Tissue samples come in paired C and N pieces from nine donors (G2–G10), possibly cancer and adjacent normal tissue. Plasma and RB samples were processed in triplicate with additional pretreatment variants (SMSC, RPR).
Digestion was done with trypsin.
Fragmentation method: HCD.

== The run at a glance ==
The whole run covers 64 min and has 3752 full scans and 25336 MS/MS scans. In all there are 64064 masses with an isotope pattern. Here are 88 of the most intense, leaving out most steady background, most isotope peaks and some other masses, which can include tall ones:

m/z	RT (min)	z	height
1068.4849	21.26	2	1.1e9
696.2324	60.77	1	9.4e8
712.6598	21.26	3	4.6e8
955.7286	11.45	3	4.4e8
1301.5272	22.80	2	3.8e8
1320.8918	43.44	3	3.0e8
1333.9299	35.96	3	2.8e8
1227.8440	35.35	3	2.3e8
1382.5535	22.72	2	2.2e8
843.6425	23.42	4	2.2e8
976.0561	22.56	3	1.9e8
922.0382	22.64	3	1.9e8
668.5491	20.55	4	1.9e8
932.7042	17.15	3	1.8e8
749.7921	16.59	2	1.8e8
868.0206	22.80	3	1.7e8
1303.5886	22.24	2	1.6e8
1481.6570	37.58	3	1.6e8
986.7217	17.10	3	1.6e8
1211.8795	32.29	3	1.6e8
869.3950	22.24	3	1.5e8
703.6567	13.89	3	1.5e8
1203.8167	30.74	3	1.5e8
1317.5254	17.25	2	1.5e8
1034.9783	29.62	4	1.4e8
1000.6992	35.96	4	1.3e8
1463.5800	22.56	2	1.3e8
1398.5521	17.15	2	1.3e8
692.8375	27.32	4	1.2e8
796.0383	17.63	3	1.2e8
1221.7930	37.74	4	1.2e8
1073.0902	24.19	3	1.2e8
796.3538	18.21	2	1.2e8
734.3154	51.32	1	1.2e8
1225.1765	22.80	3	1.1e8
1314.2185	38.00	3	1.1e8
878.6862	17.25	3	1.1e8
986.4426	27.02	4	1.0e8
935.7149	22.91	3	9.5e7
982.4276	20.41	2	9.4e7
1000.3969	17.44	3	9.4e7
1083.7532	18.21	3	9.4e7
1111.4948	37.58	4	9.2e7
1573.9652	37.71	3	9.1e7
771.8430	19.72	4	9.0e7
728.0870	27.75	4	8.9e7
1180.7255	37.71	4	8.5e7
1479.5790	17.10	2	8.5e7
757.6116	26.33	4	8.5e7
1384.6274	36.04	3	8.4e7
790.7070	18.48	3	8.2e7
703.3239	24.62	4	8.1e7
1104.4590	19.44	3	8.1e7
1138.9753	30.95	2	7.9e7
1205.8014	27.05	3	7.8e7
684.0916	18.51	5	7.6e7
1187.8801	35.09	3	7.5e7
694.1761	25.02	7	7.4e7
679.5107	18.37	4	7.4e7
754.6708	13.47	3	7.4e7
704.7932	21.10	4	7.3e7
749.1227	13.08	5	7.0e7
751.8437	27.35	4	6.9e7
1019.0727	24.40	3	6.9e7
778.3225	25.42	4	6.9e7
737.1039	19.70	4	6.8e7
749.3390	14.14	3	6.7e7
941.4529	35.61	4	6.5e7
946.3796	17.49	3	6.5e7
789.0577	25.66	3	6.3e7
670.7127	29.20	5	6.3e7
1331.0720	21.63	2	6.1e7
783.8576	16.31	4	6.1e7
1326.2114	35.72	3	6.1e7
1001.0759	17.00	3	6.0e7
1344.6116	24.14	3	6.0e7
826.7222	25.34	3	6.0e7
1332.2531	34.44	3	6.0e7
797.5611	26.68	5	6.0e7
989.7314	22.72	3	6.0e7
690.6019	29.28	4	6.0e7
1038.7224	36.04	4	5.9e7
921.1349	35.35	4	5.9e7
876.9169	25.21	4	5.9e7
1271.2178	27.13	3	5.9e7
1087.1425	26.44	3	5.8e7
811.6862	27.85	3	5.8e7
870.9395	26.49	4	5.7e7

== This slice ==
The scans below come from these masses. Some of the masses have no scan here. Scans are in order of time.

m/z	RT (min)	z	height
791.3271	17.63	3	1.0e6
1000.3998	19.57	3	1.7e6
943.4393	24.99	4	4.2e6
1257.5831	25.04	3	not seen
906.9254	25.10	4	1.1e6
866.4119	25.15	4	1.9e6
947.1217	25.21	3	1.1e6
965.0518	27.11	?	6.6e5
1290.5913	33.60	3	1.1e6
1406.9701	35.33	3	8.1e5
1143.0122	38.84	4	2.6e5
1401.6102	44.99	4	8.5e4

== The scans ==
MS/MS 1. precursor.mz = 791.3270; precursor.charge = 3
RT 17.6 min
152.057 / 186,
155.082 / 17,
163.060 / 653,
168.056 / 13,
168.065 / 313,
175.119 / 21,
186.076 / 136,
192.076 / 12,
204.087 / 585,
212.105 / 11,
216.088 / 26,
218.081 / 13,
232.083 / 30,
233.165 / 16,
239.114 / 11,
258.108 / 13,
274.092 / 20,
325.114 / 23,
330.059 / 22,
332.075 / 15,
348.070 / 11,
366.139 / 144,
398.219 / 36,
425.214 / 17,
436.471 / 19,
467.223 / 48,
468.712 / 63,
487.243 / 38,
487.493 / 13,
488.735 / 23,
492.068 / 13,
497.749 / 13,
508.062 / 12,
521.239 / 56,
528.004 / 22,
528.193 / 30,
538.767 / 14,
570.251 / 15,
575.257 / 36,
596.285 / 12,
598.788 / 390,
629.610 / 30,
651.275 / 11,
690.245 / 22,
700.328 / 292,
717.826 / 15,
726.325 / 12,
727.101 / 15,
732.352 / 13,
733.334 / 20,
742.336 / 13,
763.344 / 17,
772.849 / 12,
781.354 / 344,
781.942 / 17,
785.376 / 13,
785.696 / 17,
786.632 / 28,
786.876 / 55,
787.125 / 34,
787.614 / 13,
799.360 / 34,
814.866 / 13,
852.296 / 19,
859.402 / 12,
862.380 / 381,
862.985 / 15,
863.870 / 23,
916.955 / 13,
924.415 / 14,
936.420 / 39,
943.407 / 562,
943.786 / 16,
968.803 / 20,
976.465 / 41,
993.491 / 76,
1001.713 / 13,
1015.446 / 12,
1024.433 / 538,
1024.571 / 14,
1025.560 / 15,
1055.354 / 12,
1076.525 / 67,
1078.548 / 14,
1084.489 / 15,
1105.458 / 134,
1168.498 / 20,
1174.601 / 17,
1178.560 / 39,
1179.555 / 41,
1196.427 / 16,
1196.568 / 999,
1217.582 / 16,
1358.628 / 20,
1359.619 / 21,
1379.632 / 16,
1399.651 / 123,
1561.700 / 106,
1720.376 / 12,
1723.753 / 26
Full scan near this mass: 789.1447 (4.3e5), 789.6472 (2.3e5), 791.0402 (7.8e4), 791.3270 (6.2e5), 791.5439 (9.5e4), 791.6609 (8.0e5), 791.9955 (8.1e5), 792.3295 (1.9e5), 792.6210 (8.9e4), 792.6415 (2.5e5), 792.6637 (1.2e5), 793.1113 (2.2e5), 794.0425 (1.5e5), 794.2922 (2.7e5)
Possible identities:
1) LFHGN[Glycan:HexNAc2Hex6]YSR	fairly confident
Peak labels: Y1 (1196.57) | oxonium HexNAc (204.09) | Y5^2+ (943.41) | Y1^2+ (598.79) | y7-18 (862.38) | Y3^2+ (781.35) | oxonium HexNAc-2H2O (168.07) | Y2^2+ (700.33) | oxonium HexHexNAc (366.14) | oxonium HexNAc-H2O (186.08) | Y2 (1399.65) | Y3 (1561.70) | Y0 (993.49) | y4-18 (521.24) | Y2^3+ (467.22) | Y4^3+ (575.26) | b3 (398.22) | oxonium Hex2HexNAc (528.19) | Y4 (1723.75) | y1 (175.12) | y6 (733.33) | y3 (425.21) | a2 (233.17) | b6 (732.35) | y5 (596.29)

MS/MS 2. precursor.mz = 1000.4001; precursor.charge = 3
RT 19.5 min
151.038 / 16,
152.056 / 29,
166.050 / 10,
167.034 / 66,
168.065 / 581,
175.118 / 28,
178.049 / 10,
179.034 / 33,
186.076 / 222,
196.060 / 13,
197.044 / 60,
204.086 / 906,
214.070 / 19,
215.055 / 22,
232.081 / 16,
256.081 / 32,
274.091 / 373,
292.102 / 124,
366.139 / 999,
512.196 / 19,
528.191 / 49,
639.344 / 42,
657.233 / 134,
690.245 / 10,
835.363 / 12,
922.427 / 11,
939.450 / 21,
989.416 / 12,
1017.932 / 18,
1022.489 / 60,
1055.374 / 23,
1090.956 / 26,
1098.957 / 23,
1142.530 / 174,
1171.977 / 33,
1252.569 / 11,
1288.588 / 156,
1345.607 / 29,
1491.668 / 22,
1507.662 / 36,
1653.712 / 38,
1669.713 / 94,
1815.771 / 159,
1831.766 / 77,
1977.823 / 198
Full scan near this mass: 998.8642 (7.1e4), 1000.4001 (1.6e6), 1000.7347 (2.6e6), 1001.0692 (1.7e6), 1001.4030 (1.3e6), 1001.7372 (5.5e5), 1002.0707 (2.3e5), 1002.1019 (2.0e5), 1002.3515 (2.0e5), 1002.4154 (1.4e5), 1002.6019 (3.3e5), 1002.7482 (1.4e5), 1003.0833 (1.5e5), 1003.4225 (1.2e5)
Possible identities:
1) AN[Glycan:HexNAc4Hex5Fuc1NeuAc1]DTSYIR	fairly confident
Peak labels: oxonium HexHexNAc (366.14) | oxonium HexNAc (204.09) | oxonium HexNAc-2H2O (168.07) | oxonium NeuAc-H2O (274.09) | oxonium HexNAc-H2O (186.08) | Y1 (1142.53) | Y1+Fuc (1288.59) | oxonium HexHexNAcNeuAc (657.23) | oxonium NeuAc (292.10) | Y4 (1669.71) | Y5 (1831.77) | oxonium Hex2HexNAc (528.19) | y5 (639.34) | Y3 (1507.66) | Y2 (1345.61) | y1 (175.12) | Y2+Fuc (1491.67) | Y0 (939.45) | oxonium HexHexNAcFuc (512.20) | Y4^2+ (835.36)

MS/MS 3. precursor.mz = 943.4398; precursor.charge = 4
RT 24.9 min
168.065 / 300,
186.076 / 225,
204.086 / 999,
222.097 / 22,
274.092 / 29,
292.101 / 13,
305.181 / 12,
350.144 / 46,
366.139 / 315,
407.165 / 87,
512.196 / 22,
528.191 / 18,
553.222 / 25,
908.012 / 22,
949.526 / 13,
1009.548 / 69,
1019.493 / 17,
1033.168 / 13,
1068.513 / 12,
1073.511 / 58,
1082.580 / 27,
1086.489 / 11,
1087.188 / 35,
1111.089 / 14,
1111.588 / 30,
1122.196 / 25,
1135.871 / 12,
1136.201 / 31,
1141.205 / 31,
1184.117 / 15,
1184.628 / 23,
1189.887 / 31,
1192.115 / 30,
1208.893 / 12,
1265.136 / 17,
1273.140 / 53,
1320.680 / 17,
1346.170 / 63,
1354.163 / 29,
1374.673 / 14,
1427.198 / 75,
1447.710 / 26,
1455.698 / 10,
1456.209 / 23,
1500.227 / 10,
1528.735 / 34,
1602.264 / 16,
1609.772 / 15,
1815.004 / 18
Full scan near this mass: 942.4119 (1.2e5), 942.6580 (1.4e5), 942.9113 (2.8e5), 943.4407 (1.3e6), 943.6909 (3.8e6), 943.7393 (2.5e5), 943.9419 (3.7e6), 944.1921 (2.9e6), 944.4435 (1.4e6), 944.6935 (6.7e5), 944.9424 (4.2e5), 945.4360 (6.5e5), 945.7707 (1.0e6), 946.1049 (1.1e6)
Possible identities: none found

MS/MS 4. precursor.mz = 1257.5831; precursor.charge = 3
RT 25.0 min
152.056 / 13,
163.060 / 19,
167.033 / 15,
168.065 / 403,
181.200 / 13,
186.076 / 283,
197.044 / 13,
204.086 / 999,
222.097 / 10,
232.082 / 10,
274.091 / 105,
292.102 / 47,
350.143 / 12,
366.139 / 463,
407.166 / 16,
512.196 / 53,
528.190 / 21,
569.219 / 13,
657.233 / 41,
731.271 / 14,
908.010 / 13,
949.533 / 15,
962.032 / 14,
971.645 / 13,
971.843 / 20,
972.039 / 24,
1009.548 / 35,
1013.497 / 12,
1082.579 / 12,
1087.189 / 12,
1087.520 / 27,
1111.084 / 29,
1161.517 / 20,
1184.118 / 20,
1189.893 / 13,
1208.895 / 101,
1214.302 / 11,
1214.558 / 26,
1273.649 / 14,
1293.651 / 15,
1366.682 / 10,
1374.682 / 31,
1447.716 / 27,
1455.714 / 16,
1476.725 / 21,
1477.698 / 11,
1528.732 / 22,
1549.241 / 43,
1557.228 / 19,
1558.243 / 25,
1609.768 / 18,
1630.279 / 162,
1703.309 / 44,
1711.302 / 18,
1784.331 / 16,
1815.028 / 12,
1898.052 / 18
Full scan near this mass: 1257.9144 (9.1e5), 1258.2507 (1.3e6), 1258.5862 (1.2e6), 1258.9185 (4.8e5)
Possible identities: unidentified

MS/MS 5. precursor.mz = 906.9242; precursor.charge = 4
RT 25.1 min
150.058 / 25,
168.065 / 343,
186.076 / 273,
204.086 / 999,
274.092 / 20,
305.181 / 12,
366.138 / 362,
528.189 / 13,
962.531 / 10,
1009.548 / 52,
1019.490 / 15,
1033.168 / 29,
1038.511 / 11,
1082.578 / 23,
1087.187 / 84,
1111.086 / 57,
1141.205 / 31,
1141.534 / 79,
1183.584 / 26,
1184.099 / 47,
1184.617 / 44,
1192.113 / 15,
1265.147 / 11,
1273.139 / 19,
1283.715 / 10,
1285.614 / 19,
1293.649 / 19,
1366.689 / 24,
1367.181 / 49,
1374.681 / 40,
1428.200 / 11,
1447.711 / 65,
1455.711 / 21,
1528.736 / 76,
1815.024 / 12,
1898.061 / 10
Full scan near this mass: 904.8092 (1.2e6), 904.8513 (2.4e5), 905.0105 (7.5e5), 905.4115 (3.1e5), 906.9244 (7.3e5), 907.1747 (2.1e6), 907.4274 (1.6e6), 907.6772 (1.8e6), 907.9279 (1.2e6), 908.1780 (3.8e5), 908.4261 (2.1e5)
Possible identities: unknown

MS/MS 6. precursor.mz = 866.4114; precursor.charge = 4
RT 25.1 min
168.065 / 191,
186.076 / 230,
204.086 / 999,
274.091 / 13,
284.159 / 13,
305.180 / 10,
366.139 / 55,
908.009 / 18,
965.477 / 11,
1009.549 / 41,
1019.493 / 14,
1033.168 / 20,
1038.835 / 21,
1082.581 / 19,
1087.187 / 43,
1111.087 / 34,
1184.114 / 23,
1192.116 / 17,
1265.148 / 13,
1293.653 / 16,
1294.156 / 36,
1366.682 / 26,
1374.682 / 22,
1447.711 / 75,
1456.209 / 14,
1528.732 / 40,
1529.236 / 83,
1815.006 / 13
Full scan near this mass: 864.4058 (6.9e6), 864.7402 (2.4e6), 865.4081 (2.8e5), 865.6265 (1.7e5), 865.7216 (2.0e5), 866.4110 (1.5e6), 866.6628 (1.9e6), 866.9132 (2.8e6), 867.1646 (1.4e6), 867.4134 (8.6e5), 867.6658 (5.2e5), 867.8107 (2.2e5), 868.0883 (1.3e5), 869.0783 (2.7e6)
Possible identities: no confident match

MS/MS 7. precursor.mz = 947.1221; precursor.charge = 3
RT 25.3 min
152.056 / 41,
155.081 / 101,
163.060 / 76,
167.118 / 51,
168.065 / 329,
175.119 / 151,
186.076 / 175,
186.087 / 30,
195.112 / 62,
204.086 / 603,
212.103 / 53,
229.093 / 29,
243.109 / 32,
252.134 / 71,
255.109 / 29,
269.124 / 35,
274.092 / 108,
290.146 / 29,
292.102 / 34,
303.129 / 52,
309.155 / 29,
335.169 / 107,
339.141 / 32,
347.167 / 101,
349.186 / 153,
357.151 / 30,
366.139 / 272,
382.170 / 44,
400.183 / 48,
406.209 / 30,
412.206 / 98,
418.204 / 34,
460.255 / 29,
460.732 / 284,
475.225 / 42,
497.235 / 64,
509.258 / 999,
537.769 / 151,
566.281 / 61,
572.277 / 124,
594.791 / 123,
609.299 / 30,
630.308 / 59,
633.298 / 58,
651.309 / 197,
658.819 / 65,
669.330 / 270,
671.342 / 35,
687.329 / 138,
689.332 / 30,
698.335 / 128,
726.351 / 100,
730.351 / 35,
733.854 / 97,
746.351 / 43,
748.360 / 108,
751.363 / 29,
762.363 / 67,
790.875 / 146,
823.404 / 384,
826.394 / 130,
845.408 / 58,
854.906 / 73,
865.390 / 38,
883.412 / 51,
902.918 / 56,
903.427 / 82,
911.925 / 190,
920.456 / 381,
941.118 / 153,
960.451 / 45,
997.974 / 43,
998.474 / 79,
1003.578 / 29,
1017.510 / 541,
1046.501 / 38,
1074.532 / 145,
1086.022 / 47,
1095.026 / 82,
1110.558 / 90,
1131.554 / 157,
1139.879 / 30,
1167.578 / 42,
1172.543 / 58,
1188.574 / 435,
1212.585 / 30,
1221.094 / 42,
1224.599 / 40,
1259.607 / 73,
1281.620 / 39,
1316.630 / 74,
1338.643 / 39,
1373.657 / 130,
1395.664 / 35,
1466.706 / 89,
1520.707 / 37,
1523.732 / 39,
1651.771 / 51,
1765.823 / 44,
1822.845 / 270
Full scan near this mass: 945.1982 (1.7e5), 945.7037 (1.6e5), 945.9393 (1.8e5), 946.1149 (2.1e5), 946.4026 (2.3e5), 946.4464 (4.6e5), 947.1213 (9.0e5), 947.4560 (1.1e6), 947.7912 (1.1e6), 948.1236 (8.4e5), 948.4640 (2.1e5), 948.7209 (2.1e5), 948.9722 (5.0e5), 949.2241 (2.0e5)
Possible identities:
1) STGGPPPGPPPPAGGGGGAGGAGGGPPPGPPGAGDR	confident
Peak labels: y11^2+ (509.26) | y11 (1017.51) | y14 (1188.57) | y9 (823.40) | y10 (920.46) | y10^2+ (460.73) | y7 (669.33) | b25 (1822.85) | b8 (651.31) | y13 (1131.55) | int(GPPP) (349.19) | prec-18^3+ (941.12) | y1 (175.12) | y12^2+ (537.77) | y12 (1074.53) | y17^2+ (687.33) | y17 (1373.66) | y6 (572.28) | y14^2+ (594.79) | b9 (748.36) | y7^2+ (335.17) | y3 (347.17) | int(GP) (155.08) | y8 (726.35) | y9^2+ (412.21) | b13 (1110.56) | b19 (1466.71) | y10-17 (903.43) | y28^2+ (1095.03) | y26^2+ iso1 (998.47) | y16 (1316.63) | y15 (1259.61) | int(GPP) (252.13) | y16^2+ (658.82) | b6 (497.24) | int(PP) (195.11) | y13^2+ (566.28) | y15^2+ (630.31) | b10 (845.41) | b8-18 (633.30) | int(GGP) (212.10) | b4 (303.13) | int(PP-28) (167.12) | b22 (1651.77) | b5 (400.18) | y28-18^2+ (1086.02) | b24 (1765.82) | b5-18 (382.17) | y26^2+ (997.97) | b14 (1167.58) | y5 (475.23) | b15 (1224.60) | b20 (1523.73) | b17 (1338.64) | b16 (1281.62) | y27^2+ (1046.50) | b9-18 (730.35) | int(GGGP) (269.12) | b18 (1395.66) | y4 (418.20) | int(AGGG) (243.11) | int(AGG) (186.09) | int(PGPPG) (406.21) | int(PPPPA) (460.26) | y19^2+ (751.36) | int(GGPP) (309.16) | int(GGGG) (229.09) | y2 (290.15)

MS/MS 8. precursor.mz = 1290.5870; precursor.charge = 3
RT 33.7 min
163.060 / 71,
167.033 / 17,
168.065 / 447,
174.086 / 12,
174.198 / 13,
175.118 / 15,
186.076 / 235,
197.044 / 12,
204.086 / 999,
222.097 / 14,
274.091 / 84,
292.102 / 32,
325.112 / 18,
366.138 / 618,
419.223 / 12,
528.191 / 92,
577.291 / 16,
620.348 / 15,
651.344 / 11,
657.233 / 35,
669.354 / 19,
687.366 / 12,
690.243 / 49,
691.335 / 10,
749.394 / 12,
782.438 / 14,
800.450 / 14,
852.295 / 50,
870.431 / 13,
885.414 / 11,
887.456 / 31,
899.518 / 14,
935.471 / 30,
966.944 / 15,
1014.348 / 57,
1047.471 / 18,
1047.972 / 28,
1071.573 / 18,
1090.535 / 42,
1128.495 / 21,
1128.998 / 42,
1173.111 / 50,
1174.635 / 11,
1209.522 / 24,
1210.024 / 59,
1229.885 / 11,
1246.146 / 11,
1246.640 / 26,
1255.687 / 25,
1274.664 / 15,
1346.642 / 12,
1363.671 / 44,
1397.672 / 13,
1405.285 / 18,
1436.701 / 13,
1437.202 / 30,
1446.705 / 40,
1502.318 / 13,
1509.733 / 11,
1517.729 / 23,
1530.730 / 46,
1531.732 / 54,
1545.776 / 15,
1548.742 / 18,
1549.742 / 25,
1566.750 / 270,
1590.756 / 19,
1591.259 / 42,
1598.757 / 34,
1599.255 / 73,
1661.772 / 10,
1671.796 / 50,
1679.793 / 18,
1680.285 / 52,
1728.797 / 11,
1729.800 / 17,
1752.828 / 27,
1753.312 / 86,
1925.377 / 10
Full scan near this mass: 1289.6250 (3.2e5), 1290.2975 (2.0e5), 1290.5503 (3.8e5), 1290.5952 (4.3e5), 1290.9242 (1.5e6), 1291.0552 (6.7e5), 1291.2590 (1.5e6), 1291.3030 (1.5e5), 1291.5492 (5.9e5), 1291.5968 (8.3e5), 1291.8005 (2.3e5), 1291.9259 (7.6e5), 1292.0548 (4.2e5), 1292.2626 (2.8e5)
Possible identities:
1) SLTQGSLIVGDLAPVNGTSQGK carrying about 1728 Da of N-glycan of unsettled composition	fairly confident
Peak labels: oxonium HexNAc (204.09) | oxonium HexHexNAc (366.14) | oxonium HexNAc-2H2O (168.07) | oxonium HexNAc-H2O (186.08) | oxonium Hex2HexNAc (528.19) | Y1^2+ (1173.11) | y9 (887.46) | Y4^2+ iso1 (1437.20) | Y1+Fuc^2+ iso1 (1246.64) | b13 (1255.69) | Y5^2+ (1517.73) | b7-18 (669.35) | b11 (1071.57) | y6 (577.29) | b8 (800.45) | b9 (899.52) | b8-18 (782.44) | y9-17 (870.43) | Y4^2+ (1436.70) | y4 (419.22) | b7 (687.37) | Y1+Fuc^2+ (1246.15) | y7 (691.34)

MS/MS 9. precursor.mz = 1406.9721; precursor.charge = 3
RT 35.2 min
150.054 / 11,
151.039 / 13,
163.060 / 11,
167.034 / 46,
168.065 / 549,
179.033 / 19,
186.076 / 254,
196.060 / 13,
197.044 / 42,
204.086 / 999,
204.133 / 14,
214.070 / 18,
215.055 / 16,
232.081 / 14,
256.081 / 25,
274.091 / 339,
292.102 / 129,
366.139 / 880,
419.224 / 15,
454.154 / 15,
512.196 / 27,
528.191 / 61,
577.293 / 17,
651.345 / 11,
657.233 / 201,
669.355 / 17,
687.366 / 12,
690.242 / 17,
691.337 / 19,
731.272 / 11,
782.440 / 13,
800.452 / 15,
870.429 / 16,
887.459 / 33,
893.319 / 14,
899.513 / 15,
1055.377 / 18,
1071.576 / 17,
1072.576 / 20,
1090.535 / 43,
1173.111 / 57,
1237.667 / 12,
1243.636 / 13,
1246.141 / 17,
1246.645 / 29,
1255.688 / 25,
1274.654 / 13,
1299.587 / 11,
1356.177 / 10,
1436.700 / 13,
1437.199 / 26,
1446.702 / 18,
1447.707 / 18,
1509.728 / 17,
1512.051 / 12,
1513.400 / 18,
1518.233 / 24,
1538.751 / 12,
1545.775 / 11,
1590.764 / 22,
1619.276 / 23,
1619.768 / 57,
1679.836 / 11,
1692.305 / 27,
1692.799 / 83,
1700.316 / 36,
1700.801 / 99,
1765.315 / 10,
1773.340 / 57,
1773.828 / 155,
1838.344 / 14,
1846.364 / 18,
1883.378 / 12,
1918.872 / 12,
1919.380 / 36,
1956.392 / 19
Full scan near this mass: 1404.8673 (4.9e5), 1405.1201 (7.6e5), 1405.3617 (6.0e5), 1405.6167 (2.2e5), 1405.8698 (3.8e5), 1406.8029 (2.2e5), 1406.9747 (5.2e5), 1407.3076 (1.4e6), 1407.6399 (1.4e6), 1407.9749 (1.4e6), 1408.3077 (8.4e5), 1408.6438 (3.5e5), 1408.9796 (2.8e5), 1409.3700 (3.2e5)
Possible identities:
1) SLTQGSLIVGDLAPVNGTSQGK plus an N-glycan near 2077 Da; its composition is open	fairly confident
Peak labels: oxonium HexNAc (204.09) | oxonium HexHexNAc (366.14) | oxonium HexNAc-2H2O (168.07) | oxonium HexNAc-H2O (186.08) | oxonium Hex2HexNAc (528.19) | Y1^2+ (1173.11) | y9 (887.46) | Y1+Fuc^2+ iso1 (1246.65) | oxonium HexHexNAcFuc (512.20) | Y4^2+ iso1 (1437.20) | b13 (1255.69) | b11 iso1 (1072.58) | y7 (691.34) | b7-18 (669.36) | y6 (577.29) | b11 (1071.58) | Y1+Fuc^2+ (1246.14) | y9-17 (870.43) | b8 (800.45) | y4 (419.22) | b9 (899.51) | y2 (204.13) | b8-18 (782.44) | Y2^2+ (1274.65) | y13 (1243.64) | Y4^2+ (1436.70) | b7 (687.37) | b13-18 (1237.67)

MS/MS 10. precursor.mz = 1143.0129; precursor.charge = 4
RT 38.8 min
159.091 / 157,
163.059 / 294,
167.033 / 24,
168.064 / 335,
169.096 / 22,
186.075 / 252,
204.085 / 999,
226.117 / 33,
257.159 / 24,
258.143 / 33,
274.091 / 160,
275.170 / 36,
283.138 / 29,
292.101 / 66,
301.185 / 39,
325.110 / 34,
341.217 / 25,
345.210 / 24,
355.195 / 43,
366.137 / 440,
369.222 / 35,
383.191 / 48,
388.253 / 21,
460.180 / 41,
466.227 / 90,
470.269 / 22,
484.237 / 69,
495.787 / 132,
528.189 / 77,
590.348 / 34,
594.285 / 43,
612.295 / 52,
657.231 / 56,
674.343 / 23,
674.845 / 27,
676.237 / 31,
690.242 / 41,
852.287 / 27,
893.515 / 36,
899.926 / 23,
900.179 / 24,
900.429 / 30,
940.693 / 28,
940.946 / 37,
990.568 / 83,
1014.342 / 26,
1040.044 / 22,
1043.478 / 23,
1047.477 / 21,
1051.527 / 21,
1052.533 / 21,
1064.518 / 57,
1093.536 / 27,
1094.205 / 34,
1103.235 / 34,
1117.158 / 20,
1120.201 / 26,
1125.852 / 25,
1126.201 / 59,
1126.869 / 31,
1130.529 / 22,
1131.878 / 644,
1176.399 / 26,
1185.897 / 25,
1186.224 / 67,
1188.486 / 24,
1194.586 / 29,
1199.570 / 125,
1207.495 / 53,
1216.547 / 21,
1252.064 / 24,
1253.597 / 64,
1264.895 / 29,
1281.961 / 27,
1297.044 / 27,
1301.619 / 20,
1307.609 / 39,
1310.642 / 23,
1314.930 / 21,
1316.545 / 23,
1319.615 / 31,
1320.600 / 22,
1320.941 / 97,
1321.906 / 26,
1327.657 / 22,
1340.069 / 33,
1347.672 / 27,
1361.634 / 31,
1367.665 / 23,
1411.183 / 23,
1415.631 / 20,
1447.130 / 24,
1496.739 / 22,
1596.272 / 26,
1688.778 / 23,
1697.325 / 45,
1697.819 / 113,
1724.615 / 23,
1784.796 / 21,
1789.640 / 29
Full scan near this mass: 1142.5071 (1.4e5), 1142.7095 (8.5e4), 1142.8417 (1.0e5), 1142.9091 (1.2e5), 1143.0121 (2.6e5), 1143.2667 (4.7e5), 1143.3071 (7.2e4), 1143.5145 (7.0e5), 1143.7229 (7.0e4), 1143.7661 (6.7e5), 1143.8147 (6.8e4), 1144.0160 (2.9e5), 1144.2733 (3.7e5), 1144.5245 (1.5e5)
Possible identities:
1) DTWGLSDEHFQPRPEAVQFFNVTTLQK, glycosylated (about 1378 Da of glycan, composition uncertain)	fairly confident
Peak labels: oxonium HexNAc (204.09) | Y1^3+ (1131.88) | oxonium HexHexNAc (366.14) | oxonium HexNAc-2H2O (168.06) | oxonium HexNAc-H2O (186.08) | immonium W (159.09) | Y2^3+ (1199.57) | Y1^2+ iso1 (1697.82) | oxonium Hex2HexNAc (528.19) | Y3^3+ (1253.60) | Y1^2+ (1697.33) | b4 (460.18) | Y4^3+ (1307.61) | y2 (275.17) | y5 (590.35) | y2-17 (258.14) | int(QP) (226.12) | Y5^3+ (1361.63) | Y2^4+ iso2 (900.43) | b10 (1188.49) | Y2^4+ iso1 (900.18) | y2-18 (257.16) | y6^2+ (345.21) | Y2^4+ (899.93) | b11 (1316.55) | y3 (388.25) | b18^2+ (1047.48)

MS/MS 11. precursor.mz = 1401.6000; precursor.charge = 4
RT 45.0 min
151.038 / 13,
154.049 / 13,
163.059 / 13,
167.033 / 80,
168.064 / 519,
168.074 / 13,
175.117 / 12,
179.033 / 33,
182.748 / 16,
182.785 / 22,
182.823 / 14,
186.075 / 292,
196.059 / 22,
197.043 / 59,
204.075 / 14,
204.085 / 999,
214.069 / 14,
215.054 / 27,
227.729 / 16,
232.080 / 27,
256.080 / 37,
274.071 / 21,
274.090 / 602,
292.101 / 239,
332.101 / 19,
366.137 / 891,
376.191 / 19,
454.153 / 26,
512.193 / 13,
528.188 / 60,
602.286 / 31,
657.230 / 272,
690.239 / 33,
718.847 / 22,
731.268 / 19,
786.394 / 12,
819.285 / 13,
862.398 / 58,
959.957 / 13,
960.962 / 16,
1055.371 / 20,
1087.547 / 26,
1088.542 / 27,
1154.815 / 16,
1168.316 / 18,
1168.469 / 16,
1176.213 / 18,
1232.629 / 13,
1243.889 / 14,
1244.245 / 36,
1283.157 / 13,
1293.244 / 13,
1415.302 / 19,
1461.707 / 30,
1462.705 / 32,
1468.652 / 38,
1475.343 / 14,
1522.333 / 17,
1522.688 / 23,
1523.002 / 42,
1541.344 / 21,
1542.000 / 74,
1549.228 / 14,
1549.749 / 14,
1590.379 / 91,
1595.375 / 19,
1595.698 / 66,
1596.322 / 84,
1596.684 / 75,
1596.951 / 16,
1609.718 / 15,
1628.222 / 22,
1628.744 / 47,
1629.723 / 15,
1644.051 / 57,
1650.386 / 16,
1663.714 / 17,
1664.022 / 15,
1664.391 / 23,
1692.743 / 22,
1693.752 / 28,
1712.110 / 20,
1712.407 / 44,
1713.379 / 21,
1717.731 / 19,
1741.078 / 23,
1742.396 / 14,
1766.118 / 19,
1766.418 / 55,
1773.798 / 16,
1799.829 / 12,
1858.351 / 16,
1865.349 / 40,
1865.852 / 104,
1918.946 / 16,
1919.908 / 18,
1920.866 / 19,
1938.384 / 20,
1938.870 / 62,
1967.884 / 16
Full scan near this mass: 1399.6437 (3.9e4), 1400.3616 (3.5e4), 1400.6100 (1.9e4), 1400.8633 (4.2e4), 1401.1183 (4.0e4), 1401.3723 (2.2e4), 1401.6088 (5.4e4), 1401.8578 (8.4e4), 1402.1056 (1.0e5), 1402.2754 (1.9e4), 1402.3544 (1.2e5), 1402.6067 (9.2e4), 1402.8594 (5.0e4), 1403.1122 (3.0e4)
Possible identities:
1) NC[Carbamidomethyl]GVNC[Carbamidomethyl]SGDVFTALIGEIASPNYPKPYPENSR carrying about 2077 Da of N-glycan of unsettled composition	fairly confident
Peak labels: oxonium HexNAc (204.09) | oxonium HexHexNAc (366.14) | oxonium HexNAc-2H2O (168.06) | oxonium HexNAc-H2O (186.08) | Y1^2+ iso1 (1865.85) | Y1+Fuc^2+ iso1 (1938.87) | oxonium Hex2HexNAc (528.19) | y7 (862.40) | Y1^2+ (1865.35) | y12 iso1 (1462.71) | y5 (602.29) | y12 (1461.71) | y9 iso1 (1088.54) | y9 (1087.55) | Y1+Fuc^2+ (1938.38) | b3 (332.10) | y3 (376.19) | Y0^3+ (1176.21) | y17 (1918.95) | Y1^3+ (1243.89) | oxonium HexHexNAcFuc (512.19) | y22^2+ (1232.63) | y17^2+ (959.96) | y1 (175.12)

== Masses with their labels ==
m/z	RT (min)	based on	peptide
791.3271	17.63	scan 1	LFHGN[Glycan:HexNAc2Hex6]YSR
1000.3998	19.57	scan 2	AN[Glycan:HexNAc4Hex5Fuc1NeuAc1]DTSYIR
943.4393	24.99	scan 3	unassigned
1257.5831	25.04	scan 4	unassigned
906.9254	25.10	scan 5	unassigned
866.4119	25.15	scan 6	unassigned
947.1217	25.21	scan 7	STGGPPPGPPPPAGGGGGAGGAGGGPPPGPPGAGDR
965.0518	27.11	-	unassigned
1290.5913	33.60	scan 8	SLTQGSLIVGDLAPVNGTSQGK, glycosylated (about 1728 Da of glycan, composition uncertain)
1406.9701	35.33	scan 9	SLTQGSLIVGDLAPVNGTSQGK with an N-glycan of about 2077 Da, composition not settled
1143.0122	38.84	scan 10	DTWGLSDEHFQPRPEAVQFFNVTTLQK plus an N-glycan near 1378 Da; its composition is open
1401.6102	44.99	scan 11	NC[Carbamidomethyl]GVNC[Carbamidomethyl]SGDVFTALIGEIASPNYPKPYPENSR plus an N-glycan near 2077 Da; its composition is open